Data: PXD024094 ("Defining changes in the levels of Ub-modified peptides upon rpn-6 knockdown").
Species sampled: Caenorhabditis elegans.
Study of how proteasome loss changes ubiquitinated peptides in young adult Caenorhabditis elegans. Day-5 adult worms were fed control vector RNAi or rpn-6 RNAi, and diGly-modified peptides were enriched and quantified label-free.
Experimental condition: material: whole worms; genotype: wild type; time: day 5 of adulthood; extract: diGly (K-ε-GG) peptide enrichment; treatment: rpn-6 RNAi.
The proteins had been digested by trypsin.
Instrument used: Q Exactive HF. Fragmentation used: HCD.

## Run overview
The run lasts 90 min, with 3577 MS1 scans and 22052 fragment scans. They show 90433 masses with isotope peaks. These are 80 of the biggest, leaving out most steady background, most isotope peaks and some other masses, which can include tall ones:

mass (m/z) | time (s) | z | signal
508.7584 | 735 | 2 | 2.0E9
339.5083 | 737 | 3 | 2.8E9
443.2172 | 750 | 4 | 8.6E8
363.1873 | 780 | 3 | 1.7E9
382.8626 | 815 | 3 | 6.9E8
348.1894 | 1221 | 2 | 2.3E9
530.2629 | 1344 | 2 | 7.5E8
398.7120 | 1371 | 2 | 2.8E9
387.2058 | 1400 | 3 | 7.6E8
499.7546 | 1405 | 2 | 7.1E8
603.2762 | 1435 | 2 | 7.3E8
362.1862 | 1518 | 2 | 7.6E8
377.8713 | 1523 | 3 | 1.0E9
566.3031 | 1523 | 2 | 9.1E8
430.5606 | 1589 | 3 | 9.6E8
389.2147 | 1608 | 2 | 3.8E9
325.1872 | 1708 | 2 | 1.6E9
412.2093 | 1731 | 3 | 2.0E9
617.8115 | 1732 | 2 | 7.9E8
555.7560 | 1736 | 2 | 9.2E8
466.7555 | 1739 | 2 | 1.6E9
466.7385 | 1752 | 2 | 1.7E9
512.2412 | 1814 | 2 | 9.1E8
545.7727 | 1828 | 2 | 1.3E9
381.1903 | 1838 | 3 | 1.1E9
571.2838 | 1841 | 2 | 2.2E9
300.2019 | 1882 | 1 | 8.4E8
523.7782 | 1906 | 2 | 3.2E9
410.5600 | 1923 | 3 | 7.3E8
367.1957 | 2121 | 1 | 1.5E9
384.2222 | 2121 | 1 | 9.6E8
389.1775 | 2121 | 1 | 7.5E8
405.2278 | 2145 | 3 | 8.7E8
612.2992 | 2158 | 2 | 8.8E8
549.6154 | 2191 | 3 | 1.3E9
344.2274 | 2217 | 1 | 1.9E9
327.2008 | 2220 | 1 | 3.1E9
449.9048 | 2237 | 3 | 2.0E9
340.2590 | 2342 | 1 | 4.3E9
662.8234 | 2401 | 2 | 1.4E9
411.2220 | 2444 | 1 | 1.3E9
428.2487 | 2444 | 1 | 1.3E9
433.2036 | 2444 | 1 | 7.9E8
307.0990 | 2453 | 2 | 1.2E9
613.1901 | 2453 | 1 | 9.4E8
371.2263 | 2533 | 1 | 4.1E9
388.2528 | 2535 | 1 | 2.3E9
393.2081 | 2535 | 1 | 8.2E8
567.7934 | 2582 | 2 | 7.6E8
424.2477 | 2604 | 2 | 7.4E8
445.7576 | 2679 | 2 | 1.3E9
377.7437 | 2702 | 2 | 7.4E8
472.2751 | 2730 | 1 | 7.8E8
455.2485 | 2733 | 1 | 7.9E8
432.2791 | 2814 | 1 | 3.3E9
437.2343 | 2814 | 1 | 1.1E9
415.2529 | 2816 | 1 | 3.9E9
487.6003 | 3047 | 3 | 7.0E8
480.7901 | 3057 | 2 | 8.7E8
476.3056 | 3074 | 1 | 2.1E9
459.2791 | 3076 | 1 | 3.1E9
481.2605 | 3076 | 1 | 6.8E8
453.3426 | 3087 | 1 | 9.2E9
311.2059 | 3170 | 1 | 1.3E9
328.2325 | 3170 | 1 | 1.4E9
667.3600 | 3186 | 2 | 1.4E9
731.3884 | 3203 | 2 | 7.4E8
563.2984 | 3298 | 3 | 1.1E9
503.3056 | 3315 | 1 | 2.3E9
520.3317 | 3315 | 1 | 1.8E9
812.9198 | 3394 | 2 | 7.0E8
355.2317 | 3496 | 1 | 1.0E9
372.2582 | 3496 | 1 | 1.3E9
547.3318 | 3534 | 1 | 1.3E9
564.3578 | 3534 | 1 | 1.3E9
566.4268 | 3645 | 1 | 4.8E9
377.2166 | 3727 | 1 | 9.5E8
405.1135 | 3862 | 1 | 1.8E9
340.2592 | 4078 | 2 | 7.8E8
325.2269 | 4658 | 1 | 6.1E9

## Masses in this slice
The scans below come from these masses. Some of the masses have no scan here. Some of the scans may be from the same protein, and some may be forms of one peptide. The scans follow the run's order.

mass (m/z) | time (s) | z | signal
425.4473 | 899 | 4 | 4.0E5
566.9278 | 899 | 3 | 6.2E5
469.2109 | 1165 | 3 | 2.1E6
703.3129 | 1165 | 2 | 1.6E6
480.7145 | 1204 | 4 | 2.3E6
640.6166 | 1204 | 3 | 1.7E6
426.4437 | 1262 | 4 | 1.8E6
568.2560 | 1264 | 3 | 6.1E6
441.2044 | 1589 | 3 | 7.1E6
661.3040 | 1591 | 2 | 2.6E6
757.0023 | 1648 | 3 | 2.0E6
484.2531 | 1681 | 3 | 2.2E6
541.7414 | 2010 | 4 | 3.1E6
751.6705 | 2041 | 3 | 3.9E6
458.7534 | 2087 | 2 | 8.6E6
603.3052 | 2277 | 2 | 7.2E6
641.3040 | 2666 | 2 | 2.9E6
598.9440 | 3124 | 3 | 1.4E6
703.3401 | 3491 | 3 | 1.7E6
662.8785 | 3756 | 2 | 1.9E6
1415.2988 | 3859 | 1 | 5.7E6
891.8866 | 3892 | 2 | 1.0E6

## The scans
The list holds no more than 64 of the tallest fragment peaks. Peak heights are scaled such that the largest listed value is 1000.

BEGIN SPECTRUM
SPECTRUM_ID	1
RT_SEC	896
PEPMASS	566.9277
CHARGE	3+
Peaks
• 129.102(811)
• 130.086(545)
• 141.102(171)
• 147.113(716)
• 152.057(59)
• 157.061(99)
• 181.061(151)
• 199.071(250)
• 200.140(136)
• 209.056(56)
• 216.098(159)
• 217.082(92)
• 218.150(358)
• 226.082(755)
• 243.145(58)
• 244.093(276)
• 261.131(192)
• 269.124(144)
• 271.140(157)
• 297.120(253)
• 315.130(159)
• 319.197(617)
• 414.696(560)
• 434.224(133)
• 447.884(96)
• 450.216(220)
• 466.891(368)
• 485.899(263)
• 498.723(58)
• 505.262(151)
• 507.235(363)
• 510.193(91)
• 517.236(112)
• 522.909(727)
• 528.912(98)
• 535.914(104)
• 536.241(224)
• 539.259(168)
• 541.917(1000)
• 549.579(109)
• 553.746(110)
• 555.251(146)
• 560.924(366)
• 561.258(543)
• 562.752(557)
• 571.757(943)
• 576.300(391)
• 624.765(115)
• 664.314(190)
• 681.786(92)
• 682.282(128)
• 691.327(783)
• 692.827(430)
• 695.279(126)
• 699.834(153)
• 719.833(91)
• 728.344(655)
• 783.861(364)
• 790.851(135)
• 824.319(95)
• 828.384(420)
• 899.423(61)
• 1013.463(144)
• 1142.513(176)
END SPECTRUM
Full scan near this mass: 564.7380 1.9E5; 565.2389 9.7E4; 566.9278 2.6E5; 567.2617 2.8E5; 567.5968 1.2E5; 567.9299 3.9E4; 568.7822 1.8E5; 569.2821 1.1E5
Labelled peaks: 147.113 y1; 218.150 y2; 319.197 y3; 434.224 y4; 505.262 y5; 576.300 y6; 691.327 y7; 828.384 y8; 414.696 y8^2; 899.423 y9; 450.216 y9^2; 1013.463 y10; 507.235 y10^2; 1142.513 y11; 571.757 y11^2; 692.827 y12^2; 728.344 y13^2; 485.899 y13^3; 244.093 b2; 315.130 b3; 129.102 y1-18; 130.086 y1-17; 200.140 y2-18; 498.723 y10-17^2; 562.752 y11-18^2; 719.833 y13-17^2; 226.082 b2-18; 297.120 b3-18; 539.259 b4-18; 624.765 b11-17^2; 681.786 b12-18^2; 682.282 b12-17^2; 216.098 a2; 560.924 p-18^3; 199.071 DT-18 internal; 217.082 DT internal; 561.258 p-18^3 13C
Rank 1: ENAK[+114.0429]ENAHDAADTAK (99%)
Protein: Plant Late Embryo Abundant (LEA) related (lea-1, H2FLL1)

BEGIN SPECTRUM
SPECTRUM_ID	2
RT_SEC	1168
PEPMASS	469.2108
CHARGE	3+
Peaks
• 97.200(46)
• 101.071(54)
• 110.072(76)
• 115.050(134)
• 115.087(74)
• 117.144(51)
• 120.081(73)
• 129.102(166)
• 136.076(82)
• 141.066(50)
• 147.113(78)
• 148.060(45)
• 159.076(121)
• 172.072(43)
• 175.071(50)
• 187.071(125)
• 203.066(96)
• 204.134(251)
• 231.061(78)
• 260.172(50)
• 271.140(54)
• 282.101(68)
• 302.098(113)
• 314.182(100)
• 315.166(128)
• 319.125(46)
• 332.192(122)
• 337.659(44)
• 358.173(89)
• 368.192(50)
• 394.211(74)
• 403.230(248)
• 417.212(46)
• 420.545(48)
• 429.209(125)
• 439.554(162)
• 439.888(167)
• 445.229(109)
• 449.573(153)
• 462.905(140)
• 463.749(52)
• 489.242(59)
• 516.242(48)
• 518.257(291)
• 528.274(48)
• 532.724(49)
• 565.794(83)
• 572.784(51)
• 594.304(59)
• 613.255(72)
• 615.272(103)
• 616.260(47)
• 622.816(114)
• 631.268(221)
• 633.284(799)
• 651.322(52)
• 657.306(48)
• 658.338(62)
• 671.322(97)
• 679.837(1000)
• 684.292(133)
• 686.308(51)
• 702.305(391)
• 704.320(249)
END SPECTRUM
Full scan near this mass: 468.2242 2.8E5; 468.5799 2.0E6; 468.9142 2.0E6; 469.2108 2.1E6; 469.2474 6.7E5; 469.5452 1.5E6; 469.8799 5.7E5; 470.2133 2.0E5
Labelled peaks: 147.113 y1; 204.134 y2; 332.192 y3; 403.230 y4; 518.257 y5; 633.284 y6; 704.320 y7; 358.173 b2; 429.209 b3; 516.242 b4; 631.268 b5; 702.305 b6; 129.102 y1-18; 314.182 y3-18; 315.166 y3-17; 615.272 y6-18; 616.260 y6-17; 686.308 y7-18; 613.255 b5-18; 684.292 b6-18; 141.066 AS-18 internal; 159.076 AS internal; 175.071 SD-28 internal; 187.071 DA internal; 203.066 SD internal; 231.061 DD internal; 302.098 ADD internal; 101.071 imm(Q)
Rank 1: DK[+114.0429]ASDAADDAQGK (99%)
Protein: Plant Late Embryo Abundant (LEA) related (lea-1, H2FLL1)

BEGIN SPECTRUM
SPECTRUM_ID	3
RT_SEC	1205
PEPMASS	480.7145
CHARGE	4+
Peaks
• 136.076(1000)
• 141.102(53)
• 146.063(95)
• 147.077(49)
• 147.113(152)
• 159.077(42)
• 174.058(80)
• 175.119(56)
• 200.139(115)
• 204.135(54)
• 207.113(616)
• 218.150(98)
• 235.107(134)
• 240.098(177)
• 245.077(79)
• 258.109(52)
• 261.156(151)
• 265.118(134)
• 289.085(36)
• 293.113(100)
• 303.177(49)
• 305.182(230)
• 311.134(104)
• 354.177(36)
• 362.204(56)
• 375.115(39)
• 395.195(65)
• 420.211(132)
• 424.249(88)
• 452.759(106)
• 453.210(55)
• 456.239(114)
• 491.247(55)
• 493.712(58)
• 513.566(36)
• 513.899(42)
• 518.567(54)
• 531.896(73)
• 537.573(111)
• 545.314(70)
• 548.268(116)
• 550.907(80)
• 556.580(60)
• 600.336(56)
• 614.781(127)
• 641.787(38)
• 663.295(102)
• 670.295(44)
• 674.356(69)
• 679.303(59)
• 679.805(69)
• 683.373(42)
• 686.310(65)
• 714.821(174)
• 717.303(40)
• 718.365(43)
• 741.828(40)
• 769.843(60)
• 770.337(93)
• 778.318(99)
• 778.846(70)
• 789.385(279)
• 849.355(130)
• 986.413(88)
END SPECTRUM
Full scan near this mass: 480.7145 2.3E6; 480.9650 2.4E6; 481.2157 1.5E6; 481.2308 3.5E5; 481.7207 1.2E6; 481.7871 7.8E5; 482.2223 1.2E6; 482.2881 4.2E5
Labelled peaks: 147.113 y1; 218.150 y2; 305.182 y3; 420.211 y4; 491.247 y5; 548.268 y6; 663.295 y7; 778.318 y8; 849.355 y9; 986.413 y10; 493.712 y10^2; 614.781 y11^2; 679.303 y12^2; 714.821 y13^2; 778.846 y14^2; 235.107 b2; 200.139 y2-18; 670.295 y12-18^2; 769.843 y14-18^2; 770.337 y14-17^2; 207.113 a2; 159.077 SA internal; 240.098 EQ-18 internal; 258.109 EQ internal; 265.118 YE-28 internal; 293.113 YE internal; 136.076 imm(Y); 679.805 y12^2 13C
Rank 1: AYEQAEK[+114.0429]HADDGADSAK (99%)
Protein: Plant Late Embryo Abundant (LEA) related (lea-1, H2FLL1)

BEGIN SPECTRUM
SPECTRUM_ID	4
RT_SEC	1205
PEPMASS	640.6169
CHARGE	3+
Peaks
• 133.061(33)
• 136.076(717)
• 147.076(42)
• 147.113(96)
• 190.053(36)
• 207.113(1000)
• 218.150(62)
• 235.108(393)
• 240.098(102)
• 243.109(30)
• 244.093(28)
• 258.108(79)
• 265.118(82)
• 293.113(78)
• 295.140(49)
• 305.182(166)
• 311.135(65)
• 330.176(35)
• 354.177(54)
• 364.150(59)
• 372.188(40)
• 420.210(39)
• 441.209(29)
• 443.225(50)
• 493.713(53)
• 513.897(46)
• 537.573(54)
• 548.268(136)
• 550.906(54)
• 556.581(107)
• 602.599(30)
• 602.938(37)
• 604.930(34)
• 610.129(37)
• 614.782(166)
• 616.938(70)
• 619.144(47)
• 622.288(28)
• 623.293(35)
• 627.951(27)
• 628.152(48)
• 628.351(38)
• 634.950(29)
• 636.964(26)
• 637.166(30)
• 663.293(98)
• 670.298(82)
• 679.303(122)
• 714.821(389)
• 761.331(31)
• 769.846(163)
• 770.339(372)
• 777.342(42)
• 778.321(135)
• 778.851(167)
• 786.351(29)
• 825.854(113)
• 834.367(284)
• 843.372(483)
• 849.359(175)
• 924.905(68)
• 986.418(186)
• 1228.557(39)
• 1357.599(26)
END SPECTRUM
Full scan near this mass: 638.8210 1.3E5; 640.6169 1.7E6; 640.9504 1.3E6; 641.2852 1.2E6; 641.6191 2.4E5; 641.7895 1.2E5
Same neutral mass as scan 3, at another charge and at about the same time. Recurring here: scan 3's y8, y9, y10, y10^2, y11^2, y12^2, y13^2 and y14^2.
Labelled peaks: 147.113 y1; 218.150 y2; 305.182 y3; 420.210 y4; 548.268 y6; 663.293 y7; 778.321 y8; 849.359 y9; 986.418 y10; 493.713 y10^2; 1228.557 y11; 614.782 y11^2; 1357.599 y12; 679.303 y12^2; 714.821 y13^2; 778.851 y14^2; 843.372 y15^2; 924.905 y16^2; 616.938 y16^3; 235.108 b2; 364.150 b3; 670.298 y12-18^2; 769.846 y14-18^2; 770.339 y14-17^2; 834.367 y15-18^2; 207.113 a2; 240.098 EQ-18 internal; 244.093 DGA internal; 258.108 EQ internal; 265.118 YE-28 internal; 293.113 YE internal; 354.177 EK[+114.0429]-18 internal; 372.188 EK[+114.0429] internal; 443.225 AEK[+114.0429] internal; 136.076 imm(Y)
Rank 1: AYEQAEK[+114.0429]HADDGADSAK (99%)
Protein: Plant Late Embryo Abundant (LEA) related (lea-1, H2FLL1)

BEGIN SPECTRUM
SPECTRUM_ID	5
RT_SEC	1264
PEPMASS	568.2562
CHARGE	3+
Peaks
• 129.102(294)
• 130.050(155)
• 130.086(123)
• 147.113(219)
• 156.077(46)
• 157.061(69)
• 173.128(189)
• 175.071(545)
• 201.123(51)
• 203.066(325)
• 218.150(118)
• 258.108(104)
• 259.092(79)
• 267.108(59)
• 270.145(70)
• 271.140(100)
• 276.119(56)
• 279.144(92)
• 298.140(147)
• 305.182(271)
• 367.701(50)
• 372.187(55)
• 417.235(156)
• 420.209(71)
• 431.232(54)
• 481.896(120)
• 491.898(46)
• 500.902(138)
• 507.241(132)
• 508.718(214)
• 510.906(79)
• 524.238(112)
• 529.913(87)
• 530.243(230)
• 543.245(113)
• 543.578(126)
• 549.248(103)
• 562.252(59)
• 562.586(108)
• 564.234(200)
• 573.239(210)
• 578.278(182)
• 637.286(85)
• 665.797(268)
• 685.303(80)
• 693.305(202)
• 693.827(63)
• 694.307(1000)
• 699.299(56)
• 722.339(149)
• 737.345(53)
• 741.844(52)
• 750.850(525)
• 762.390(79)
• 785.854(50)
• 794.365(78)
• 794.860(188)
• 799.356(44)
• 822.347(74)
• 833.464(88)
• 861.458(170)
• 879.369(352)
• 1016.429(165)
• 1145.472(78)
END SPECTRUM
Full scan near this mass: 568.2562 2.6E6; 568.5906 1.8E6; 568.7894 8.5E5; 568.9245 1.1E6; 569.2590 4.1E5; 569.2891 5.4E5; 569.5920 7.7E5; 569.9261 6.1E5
Labelled peaks: 147.113 y1; 218.150 y2; 305.182 y3; 420.209 y4; 507.241 y5; 578.278 y6; 693.305 y7; 822.347 y8; 879.369 y9; 1016.429 y10; 508.718 y10^2; 1145.472 y11; 573.239 y11^2; 694.307 y12^2; 750.850 y13^2; 500.902 y13^3; 794.365 y14^2; 529.913 y14^3; 203.066 b2; 129.102 y1-18; 130.086 y1-17; 201.123 y2-17; 564.234 y11-18^2; 685.303 y12-18^2; 741.844 y13-18^2; 785.854 y14-17^2; 298.140 b3-18; 175.071 a2; 562.252 p-18^3; 267.108 EH internal; 372.187 K[+114.0429]E internal; 562.586 p-18^3 13C
Rank 1: DSLK[+114.0429]EHGEDASDSAK (99%)
Protein: Plant Late Embryo Abundant (LEA) related (lea-1, H2FLL1)

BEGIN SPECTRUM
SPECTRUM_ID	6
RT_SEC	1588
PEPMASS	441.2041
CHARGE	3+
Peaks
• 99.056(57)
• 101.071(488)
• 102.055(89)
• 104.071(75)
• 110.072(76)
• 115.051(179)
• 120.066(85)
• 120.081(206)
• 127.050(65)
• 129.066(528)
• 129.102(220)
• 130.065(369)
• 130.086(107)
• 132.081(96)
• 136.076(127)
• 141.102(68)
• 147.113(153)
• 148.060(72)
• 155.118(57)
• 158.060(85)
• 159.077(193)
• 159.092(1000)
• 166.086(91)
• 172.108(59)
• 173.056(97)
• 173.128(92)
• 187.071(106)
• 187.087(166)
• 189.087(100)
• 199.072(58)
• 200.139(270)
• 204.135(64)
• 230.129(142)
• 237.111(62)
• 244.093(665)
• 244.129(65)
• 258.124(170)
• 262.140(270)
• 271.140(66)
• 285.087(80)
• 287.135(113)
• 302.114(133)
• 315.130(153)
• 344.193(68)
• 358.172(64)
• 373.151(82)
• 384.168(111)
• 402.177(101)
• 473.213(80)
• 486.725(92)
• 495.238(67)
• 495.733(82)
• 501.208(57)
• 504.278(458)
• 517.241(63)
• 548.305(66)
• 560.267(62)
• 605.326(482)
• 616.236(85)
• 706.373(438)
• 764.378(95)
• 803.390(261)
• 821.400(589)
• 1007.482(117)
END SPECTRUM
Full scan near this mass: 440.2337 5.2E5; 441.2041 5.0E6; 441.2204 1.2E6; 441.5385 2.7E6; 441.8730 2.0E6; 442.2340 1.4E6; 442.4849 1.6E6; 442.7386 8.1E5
Labelled peaks: 147.113 y1; 262.140 y2; 504.278 y3; 605.326 y4; 706.373 y5; 821.400 y6; 1007.482 y7; 129.066 b2; 244.093 b3; 315.130 b4; 501.208 b5; 616.236 b6; 129.102 y1-18; 130.086 y1-17; 244.129 y2-18; 803.390 y6-18; 495.238 y7-18^2; 495.733 y7-17^2; 101.071 a2; 287.135 a4; 473.213 a5; 159.077 DA-28 internal; 173.056 GD internal; 187.071 DA internal; 230.129 AW-28 internal; 258.124 AW internal; 302.114 WD internal; 344.193 TK[+114.0429] internal; 358.172 K[+114.0429]D internal; 373.151 DAW internal; 560.267 DTTK[+114.0429] internal; 159.092 imm(W)
Rank 1: AGDAWDTTK[+114.0429]DK (99%)
Protein: Plant Late Embryo Abundant (LEA) related (lea-1, H2FLL1)

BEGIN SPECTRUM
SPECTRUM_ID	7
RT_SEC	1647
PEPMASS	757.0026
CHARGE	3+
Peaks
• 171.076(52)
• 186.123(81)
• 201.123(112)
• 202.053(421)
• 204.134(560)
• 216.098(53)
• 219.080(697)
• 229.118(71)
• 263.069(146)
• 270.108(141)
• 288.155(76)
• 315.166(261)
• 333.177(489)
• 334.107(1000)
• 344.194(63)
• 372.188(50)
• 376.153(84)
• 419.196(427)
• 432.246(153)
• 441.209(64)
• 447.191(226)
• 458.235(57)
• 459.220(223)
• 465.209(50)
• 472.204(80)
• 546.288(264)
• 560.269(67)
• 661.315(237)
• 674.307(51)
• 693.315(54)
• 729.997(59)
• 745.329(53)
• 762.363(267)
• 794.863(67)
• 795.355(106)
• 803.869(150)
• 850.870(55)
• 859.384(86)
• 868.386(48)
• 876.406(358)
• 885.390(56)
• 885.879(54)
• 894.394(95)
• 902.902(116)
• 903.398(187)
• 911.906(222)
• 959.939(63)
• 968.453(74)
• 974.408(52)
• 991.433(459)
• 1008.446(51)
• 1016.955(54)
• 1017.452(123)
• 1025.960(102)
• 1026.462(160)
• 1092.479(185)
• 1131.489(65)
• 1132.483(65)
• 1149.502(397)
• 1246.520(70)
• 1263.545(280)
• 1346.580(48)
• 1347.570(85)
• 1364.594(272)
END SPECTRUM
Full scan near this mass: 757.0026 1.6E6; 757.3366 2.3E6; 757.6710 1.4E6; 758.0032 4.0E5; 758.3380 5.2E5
Labelled peaks: 204.134 y2; 333.177 y3; 432.246 y4; 546.288 y5; 661.315 y6; 762.363 y7; 876.406 y8; 991.433 y9; 1092.479 y10; 1149.502 y11; 1263.545 y12; 1364.594 y13; 803.869 y14^2; 868.386 y15^2; 911.906 y16^2; 968.453 y17^2; 1025.960 y18^2; 219.080 b2; 334.107 b3; 447.191 b4; 186.123 y2-18; 315.166 y3-18; 745.329 y7-17; 859.384 y8-17; 974.408 y9-17; 1131.489 y11-18; 1132.483 y11-17; 1246.520 y12-17; 1346.580 y13-18; 1347.570 y13-17; 794.863 y14-18^2; 795.355 y14-17^2; 902.902 y16-18^2; 903.398 y16-17^2; 959.939 y17-17^2; 1016.955 y18-18^2; 1017.452 y18-17^2; 270.108 b3-64; 419.196 a4; 201.123 IS internal; 216.098 TN internal; 229.118 DI internal; 263.069 M[+15.9949]D internal; 344.194 K[+114.0429]T internal; 372.188 EK[+114.0429] internal; 376.153 M[+15.9949]DI internal; 441.209 SEK[+114.0429]-18 internal; 458.235 K[+114.0429]TN internal; 459.220 SEK[+114.0429] internal; 560.269 SEK[+114.0429]T internal; 1026.462 y18^2 13C
Rank 1: AM[+15.9949]DISEK[+114.0429]TNGTDNTDNVEGK (99%)
Protein: Major facilitator superfamily (MFS) profile domain-containing protein (mct-6, O17328)

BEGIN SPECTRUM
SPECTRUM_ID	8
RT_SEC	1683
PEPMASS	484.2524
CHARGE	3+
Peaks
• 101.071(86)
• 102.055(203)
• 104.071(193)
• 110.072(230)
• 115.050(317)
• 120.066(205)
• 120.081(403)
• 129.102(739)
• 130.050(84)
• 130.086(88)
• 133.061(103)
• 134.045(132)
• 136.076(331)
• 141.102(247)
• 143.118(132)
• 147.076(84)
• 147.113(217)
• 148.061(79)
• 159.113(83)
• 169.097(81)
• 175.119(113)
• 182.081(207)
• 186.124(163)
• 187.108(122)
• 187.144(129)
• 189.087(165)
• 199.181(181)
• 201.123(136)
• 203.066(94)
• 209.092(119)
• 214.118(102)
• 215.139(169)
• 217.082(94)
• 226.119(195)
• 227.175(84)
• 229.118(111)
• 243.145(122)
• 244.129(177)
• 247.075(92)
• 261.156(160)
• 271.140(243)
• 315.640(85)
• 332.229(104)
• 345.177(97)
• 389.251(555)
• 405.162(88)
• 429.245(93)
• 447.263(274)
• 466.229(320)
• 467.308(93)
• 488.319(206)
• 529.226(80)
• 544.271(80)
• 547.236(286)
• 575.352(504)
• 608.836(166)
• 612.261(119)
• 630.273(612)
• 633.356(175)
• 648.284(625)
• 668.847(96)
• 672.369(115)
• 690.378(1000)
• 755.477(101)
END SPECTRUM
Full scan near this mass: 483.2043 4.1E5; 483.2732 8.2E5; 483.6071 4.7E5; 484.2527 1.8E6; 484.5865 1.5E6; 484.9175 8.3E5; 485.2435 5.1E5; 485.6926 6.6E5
Labelled peaks: 147.113 y1; 389.251 y2; 488.319 y3; 575.352 y4; 690.378 y5; 244.129 b2; 345.177 b3; 547.236 b5; 648.284 b6; 129.102 y1-18; 130.086 y1-17; 672.369 y5-18; 226.119 b2-18; 529.226 b5-18; 630.273 b6-18; 315.640 b6-18^2; 405.162 TSDT internal; 429.245 SVK[+114.0429] internal; 544.271 DSVK[+114.0429] internal
Rank 1: DKTSDTLDSVK[+114.0429]K (99%)
Protein: Plant Late Embryo Abundant (LEA) related (lea-1, H2FLL1)

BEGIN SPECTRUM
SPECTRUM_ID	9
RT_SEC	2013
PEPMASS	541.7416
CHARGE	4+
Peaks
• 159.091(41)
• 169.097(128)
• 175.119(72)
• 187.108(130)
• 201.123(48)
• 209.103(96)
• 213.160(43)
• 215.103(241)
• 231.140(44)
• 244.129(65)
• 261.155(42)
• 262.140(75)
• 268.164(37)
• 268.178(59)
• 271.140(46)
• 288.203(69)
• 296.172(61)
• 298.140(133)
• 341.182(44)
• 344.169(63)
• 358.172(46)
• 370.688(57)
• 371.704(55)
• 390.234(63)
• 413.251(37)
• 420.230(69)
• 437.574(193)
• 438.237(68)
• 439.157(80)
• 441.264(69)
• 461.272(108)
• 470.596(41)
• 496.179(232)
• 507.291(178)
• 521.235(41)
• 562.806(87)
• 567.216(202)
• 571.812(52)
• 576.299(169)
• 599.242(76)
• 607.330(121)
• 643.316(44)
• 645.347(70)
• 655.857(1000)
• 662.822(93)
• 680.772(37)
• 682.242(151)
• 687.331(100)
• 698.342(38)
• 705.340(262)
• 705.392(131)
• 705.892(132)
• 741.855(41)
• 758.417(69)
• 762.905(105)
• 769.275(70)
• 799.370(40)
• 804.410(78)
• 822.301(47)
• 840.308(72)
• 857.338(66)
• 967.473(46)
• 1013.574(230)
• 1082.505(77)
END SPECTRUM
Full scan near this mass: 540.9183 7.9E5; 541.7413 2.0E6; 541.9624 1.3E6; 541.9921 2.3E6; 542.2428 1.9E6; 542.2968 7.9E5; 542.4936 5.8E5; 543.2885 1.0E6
Labelled peaks: 262.140 y2; 390.234 y3; 461.272 y4; 231.140 y4^2; 576.299 y5; 705.340 y6; 804.410 y7; 967.473 y8; 1082.505 y9; 662.822 y10^2; 698.342 y11^2; 741.855 y12^2; 799.370 y13^2; 209.103 b2; 439.157 b4; 496.179 b5; 567.216 b6; 682.242 b7; 769.275 b8; 840.308 b9; 599.242 b11^2; 680.772 b12^2; 244.129 y2-18; 187.108 y3-17^2; 687.331 y6-18; 344.169 y6-18^2; 822.301 b9-18; 521.235 K[+114.0429]DY internal
Rank 1: HADDGADSAK[+114.0429]DYVEDAKDK (99%)
Protein: Plant Late Embryo Abundant (LEA) related (lea-1, H2FLL1)

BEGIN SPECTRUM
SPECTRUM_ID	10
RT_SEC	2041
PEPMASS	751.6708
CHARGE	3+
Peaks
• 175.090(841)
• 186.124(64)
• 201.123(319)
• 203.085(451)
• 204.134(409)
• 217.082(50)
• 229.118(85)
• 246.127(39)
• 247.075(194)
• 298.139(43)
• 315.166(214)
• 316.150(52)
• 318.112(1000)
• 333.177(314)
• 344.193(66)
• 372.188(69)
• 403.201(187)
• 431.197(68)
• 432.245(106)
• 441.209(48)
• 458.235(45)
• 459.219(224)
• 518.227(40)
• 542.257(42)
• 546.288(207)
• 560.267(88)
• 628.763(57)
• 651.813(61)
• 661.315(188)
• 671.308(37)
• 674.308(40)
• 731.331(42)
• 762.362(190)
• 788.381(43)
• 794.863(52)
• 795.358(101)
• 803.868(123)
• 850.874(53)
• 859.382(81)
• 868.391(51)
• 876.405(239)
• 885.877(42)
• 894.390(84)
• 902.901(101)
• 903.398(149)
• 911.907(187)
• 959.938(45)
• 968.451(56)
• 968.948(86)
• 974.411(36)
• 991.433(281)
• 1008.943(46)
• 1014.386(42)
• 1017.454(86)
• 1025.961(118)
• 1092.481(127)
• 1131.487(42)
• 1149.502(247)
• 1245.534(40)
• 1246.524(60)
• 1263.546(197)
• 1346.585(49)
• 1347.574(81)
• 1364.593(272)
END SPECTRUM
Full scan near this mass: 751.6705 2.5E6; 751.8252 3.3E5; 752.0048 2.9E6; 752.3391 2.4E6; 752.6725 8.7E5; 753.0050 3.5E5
Relative to scan 7, the neutral mass is about 16.00 Da lighter. Recurring here: scan 7's y11, y12, y13, y14^2, y15^2, y16^2, y17^2 and y18^2. Shifted by that mass: that scan's b2 to 203.085, b3 to 318.112, b4 to 431.197.
Labelled peaks: 204.134 y2; 333.177 y3; 432.245 y4; 546.288 y5; 661.315 y6; 762.362 y7; 876.405 y8; 991.433 y9; 1092.481 y10; 1149.502 y11; 1263.546 y12; 1364.593 y13; 803.868 y14^2; 868.391 y15^2; 911.907 y16^2; 968.451 y17^2; 1025.961 y18^2; 203.085 b2; 318.112 b3; 431.197 b4; 518.227 b5; 186.124 y2-18; 315.166 y3-18; 316.150 y3-17; 859.382 y8-17; 974.411 y9-17; 1131.487 y11-18; 1246.524 y12-17; 1346.585 y13-18; 1347.574 y13-17; 794.863 y14-18^2; 795.358 y14-17^2; 902.901 y16-18^2; 903.398 y16-17^2; 959.938 y17-17^2; 1017.454 y18-17^2; 1245.534 b11-17; 175.090 a2; 403.201 a4; 201.123 IS internal; 217.082 SE internal; 229.118 DI internal; 247.075 MD internal; 344.193 K[+114.0429]T internal; 372.188 EK[+114.0429] internal; 441.209 SEK[+114.0429]-18 internal; 458.235 K[+114.0429]TN internal; 459.219 SEK[+114.0429] internal; 560.267 SEK[+114.0429]T internal; 968.948 y17^2 13C
Rank 1: AMDISEK[+114.0429]TNGTDNTDNVEGK (99%)
Protein: Major facilitator superfamily (MFS) profile domain-containing protein (mct-6, O17328)

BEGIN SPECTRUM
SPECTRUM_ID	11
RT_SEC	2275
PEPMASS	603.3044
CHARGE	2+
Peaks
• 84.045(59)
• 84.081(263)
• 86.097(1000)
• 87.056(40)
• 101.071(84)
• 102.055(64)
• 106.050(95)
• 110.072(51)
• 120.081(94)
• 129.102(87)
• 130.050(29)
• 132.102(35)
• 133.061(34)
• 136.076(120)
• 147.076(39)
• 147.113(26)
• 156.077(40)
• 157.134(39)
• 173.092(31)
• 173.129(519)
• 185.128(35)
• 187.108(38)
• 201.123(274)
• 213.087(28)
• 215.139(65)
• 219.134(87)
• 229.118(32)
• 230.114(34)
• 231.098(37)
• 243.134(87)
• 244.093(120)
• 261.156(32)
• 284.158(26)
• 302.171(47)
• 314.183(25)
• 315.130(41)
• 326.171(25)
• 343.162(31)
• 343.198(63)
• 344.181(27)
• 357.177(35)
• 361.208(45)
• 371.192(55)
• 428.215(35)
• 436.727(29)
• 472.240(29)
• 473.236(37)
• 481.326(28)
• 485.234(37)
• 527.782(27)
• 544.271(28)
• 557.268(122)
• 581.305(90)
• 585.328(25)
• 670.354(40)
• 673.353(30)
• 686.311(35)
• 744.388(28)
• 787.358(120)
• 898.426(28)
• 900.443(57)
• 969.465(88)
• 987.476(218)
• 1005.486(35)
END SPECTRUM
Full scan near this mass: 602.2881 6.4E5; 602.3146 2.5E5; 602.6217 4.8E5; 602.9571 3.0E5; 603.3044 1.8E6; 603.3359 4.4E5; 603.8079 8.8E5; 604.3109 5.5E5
Labelled peaks: 106.050 y1; 219.134 y2; 1005.486 y9; 201.123 b2; 302.171 b3; 673.353 b5; 744.388 b6; 987.476 b9; 284.158 b3-18; 898.426 b8-18; 969.465 b9-18; 485.234 b9-18^2; 173.129 a2; 157.134 AI-28 internal; 185.128 AI internal; 213.087 TE-18 internal; 215.139 LT internal; 231.098 TE internal; 244.093 AGD internal; 314.183 K[+114.0429]A internal; 315.130 AGDA internal; 326.171 LTE-18 internal; 344.181 LTE internal; 357.177 GDAI internal; 473.236 TEK[+114.0429] internal; 544.271 TEK[+114.0429]A internal; 84.045 imm(E-18); 86.097 imm(L/I); 102.055 imm(E)
Rank 1: SLTEK[+114.0429]AGDAIS (99%)
Protein: Plant Late Embryo Abundant (LEA) related (lea-1, H2FLL1)

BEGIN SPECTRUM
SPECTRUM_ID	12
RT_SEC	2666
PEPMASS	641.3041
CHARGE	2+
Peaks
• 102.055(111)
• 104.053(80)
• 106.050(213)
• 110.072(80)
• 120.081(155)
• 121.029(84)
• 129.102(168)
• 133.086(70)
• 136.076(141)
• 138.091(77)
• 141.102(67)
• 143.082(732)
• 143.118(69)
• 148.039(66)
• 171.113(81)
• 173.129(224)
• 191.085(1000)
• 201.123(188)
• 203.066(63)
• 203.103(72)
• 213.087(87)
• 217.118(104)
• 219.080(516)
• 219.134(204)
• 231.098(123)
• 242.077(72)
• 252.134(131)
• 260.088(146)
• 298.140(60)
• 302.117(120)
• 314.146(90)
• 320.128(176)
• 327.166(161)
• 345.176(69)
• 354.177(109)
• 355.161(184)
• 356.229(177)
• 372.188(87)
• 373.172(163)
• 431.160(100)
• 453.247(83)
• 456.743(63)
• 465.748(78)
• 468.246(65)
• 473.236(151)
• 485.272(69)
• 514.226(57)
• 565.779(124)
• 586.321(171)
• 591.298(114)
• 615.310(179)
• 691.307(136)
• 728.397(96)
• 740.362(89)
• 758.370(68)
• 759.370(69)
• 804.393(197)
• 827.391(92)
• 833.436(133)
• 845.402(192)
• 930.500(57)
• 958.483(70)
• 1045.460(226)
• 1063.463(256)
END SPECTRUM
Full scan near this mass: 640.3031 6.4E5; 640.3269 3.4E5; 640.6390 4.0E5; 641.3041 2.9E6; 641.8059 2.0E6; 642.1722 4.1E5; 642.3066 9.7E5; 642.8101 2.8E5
Labelled peaks: 106.050 y1; 219.134 y2; 591.298 y6; 833.436 y7; 219.080 b2; 320.128 b3; 691.307 b5; 804.393 b6; 1063.463 b9; 201.123 y2-18; 302.117 b3-18; 431.160 b4-18; 1045.460 b9-18; 191.085 a2; 143.118 IG-28 internal; 171.113 IG internal; 203.066 DS internal; 203.103 TE-28 internal; 213.087 TE-18 internal; 231.098 TE internal; 242.077 GDS-18 internal; 260.088 GDS internal; 354.177 EK[+114.0429]-18 internal; 356.229 K[+114.0429]I internal; 372.188 EK[+114.0429] internal; 373.172 IGDS internal; 473.236 TEK[+114.0429] internal; 485.272 EK[+114.0429]I internal; 586.321 TEK[+114.0429]I internal; 102.055 imm(E); 104.053 imm(M)
Rank 1: SMTEK[+114.0429]IGDSIS (99%)
Protein: Plant Late Embryo Abundant (LEA) related (lea-1, H2FLL1)

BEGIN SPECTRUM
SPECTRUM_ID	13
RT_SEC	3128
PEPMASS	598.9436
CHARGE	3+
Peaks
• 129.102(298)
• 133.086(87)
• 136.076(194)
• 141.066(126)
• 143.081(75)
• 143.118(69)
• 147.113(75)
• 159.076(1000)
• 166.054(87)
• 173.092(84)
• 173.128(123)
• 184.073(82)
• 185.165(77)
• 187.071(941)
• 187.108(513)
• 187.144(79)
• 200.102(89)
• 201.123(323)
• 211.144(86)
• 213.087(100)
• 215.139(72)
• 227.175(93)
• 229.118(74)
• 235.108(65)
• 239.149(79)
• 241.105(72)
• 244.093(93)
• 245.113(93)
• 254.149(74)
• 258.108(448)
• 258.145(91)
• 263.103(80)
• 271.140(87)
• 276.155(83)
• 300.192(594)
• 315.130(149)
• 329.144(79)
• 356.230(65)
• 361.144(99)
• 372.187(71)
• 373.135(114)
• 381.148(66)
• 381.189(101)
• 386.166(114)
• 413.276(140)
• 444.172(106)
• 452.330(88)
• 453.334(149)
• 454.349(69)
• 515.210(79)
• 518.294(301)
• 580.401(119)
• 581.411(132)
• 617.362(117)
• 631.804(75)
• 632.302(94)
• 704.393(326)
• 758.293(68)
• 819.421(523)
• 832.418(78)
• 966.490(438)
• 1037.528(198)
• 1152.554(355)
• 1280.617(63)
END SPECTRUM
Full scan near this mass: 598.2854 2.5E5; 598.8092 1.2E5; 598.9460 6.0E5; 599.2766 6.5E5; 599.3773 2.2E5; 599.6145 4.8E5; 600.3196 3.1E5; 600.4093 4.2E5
Labelled peaks: 147.113 y1; 276.155 y2; 518.294 y3; 617.362 y4; 704.393 y5; 819.421 y6; 966.490 y7; 1037.528 y8; 1152.554 y9; 1280.617 y10; 187.071 b2; 258.108 b3; 373.135 b4; 444.172 b5; 515.210 b6; 758.293 b8; 129.102 y1-18; 258.145 y2-18; 631.804 y10-18^2; 632.302 y10-17^2; 159.076 a2; 143.081 AA internal; 187.108 SV internal; 200.102 AQ internal; 235.108 FD-28 internal; 244.093 QD internal; 263.103 FD internal; 271.140 AAQ internal; 315.130 AQD internal; 329.144 AADA internal; 372.187 K[+114.0429]E internal; 386.166 DAAQ internal
Rank 1: DAADAAQDAFDSVK[+114.0429]EK (99%)
Protein: Plant Late Embryo Abundant (LEA) related (lea-1, H2FLL1)

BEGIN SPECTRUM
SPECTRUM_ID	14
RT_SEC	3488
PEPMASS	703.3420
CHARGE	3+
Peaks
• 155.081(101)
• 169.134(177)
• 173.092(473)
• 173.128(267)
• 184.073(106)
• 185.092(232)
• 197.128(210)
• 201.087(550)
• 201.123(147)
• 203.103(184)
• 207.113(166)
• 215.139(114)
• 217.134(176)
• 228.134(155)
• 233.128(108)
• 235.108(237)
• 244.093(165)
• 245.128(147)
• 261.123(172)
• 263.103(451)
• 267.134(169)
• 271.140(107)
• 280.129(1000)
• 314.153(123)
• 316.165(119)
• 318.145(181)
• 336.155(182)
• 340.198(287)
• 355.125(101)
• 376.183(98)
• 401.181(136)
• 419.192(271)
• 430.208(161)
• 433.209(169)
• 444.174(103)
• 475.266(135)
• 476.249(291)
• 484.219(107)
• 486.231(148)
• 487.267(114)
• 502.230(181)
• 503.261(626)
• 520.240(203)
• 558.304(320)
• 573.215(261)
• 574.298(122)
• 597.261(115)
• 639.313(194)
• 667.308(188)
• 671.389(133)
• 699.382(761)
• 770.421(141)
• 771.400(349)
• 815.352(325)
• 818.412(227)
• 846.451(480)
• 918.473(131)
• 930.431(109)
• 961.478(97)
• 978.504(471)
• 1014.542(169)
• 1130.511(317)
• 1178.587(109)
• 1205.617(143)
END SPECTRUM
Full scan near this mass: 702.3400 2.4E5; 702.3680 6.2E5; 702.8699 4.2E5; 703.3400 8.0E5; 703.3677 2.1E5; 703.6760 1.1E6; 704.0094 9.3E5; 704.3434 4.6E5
Labelled peaks: 978.504 y8; 201.087 b2; 444.174 b4; 573.215 b5; 815.352 b6; 1130.511 b9; 961.478 y8-17; 173.092 a2
Rank 1: AEENEK[+114.0429]PFAPKYPVFNN (60%); alternatively AEENEK[+114.0429]PFAPKYPVNFN (20%)
The order of two neighbouring residues is in doubt.
Protein: Arrestin C-terminal-like domain-containing protein (arrd-11, O17981), if the peptide is right

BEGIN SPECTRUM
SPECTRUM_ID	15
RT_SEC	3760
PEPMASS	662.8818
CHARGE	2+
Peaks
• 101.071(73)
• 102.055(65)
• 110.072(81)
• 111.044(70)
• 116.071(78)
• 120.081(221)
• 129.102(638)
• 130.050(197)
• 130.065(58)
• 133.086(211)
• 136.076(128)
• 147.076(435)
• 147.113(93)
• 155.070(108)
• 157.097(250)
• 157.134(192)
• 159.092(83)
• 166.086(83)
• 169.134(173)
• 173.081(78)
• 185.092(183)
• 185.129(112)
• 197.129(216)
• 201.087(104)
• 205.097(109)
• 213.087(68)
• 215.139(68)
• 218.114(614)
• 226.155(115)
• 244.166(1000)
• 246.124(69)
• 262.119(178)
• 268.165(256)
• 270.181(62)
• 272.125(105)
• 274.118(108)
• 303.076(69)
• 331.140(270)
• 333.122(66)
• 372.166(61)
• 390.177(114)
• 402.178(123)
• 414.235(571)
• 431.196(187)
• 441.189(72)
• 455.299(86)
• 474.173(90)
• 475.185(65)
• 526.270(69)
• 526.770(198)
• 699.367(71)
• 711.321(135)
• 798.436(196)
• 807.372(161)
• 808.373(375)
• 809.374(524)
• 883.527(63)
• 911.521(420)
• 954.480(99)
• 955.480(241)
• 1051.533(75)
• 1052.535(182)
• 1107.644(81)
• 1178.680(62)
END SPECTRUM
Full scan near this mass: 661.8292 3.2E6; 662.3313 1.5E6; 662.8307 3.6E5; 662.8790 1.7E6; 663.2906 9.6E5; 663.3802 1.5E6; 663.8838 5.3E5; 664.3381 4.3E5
Labelled peaks: 147.076 y1; 218.114 y2; 414.235 y4; 455.299 b3; 699.367 b5; 798.436 b6; 911.521 b7; 1107.644 b9; 1178.680 b10; 130.050 y1-17; 201.087 y2-17; 883.527 a7; 268.165 PVA internal; 101.071 imm(Q); 102.055 imm(E)
Rank 1: K[+114.0429]LVDEVIPVAQ (90%)
Protein: Plant Late Embryo Abundant (LEA) related (lea-1, H2FLL1)

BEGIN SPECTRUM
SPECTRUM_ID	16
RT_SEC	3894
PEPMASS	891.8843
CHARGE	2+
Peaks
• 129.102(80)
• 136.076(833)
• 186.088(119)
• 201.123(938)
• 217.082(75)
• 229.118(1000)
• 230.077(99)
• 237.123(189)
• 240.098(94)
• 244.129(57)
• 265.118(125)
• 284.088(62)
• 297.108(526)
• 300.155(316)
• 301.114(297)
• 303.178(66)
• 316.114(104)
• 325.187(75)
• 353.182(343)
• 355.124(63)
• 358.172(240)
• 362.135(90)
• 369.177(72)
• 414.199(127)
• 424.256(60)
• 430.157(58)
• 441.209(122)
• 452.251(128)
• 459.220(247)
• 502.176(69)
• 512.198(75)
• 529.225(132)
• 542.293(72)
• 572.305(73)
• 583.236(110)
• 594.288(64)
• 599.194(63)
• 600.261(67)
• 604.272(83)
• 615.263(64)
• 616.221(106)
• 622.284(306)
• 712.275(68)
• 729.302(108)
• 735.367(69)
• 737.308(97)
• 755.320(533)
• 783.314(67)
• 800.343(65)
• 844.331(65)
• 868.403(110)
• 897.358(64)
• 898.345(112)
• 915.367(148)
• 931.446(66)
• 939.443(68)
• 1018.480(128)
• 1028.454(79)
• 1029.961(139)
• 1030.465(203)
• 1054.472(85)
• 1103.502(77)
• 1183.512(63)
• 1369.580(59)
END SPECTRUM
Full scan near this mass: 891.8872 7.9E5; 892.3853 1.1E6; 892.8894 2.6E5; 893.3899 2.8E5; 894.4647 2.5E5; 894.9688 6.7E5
Labelled peaks: 297.108 y2; 755.320 y5; 868.403 y6; 939.443 y7; 1054.472 y8; 1183.512 y9; 1369.580 y11; 229.118 b2; 300.155 b3; 414.199 b4; 529.225 b5; 600.261 b6; 729.302 b7; 844.331 b8; 915.367 b9; 1028.454 b10; 737.308 y5-18; 512.198 b5-17; 583.236 b6-17; 712.275 b7-17; 897.358 b9-18; 898.345 b9-17; 201.123 a2; 186.088 AN internal; 217.082 DT internal; 230.077 ND internal; 237.123 TY-28 internal; 265.118 TY internal; 301.114 AND internal; 316.114 DAE internal; 358.172 K[+114.0429]D internal; 430.157 NDAE internal; 441.209 K[+114.0429]DT-18 internal; 459.220 K[+114.0429]DT internal; 542.293 DAIK[+114.0429] internal; 572.305 IK[+114.0429]DT internal; 622.284 K[+114.0429]DTY internal; 136.076 imm(Y)
Rank 1: DLANDAEDAIK[+114.0429]DTYD (99%)
Protein: Plant Late Embryo Abundant (LEA) related (lea-1, H2FLL1)

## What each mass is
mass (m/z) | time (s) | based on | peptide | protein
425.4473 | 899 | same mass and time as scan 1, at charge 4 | ENAK[+114.0429]ENAHDAADTAK | lea-1
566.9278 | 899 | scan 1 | ENAK[+114.0429]ENAHDAADTAK | lea-1
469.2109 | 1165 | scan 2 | DK[+114.0429]ASDAADDAQGK | lea-1
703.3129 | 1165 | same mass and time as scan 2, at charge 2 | DK[+114.0429]ASDAADDAQGK | lea-1
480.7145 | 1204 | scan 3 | AYEQAEK[+114.0429]HADDGADSAK | lea-1
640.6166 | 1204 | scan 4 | AYEQAEK[+114.0429]HADDGADSAK | lea-1
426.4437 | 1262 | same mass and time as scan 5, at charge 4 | DSLK[+114.0429]EHGEDASDSAK | lea-1
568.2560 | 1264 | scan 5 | DSLK[+114.0429]EHGEDASDSAK | lea-1
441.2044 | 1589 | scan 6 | AGDAWDTTK[+114.0429]DK | lea-1
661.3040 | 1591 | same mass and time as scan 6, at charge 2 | AGDAWDTTK[+114.0429]DK | lea-1
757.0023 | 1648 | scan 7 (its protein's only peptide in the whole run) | AM[+15.9949]DISEK[+114.0429]TNGTDNTDNVEGK | mct-6 (rests on one peptide)
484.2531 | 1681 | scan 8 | DKTSDTLDSVK[+114.0429]K | lea-1
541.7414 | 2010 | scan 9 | HADDGADSAK[+114.0429]DYVEDAKDK | lea-1
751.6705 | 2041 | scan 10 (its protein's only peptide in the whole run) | AMDISEK[+114.0429]TNGTDNTDNVEGK | mct-6 (rests on one peptide)
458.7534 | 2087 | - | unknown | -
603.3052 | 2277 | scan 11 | SLTEK[+114.0429]AGDAIS | lea-1
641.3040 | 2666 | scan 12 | SMTEK[+114.0429]IGDSIS | lea-1
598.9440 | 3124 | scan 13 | DAADAAQDAFDSVK[+114.0429]EK | lea-1
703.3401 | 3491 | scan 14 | AEENEK[+114.0429]PFAPKYPVFNN (uncertain) | arrd-11, if the peptide is right
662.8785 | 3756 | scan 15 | K[+114.0429]LVDEVIPVAQ | lea-1
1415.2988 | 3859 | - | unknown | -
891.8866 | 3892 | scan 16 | DLANDAEDAIK[+114.0429]DTYD | lea-1

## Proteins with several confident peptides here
- Scans 1, 2, 3, 4, 5, 6, 8, 9, 11, 12, 13, 15 and 16: 12 peptides of Plant Late Embryo Abundant (LEA) related (lea-1, H2FLL1). These scans cover residues 31-41, 265-279, 424-434, 487-499, 502-512, 644-654, 823-838, 877-888, 933-958 and 975-1004 of its 1397 residues.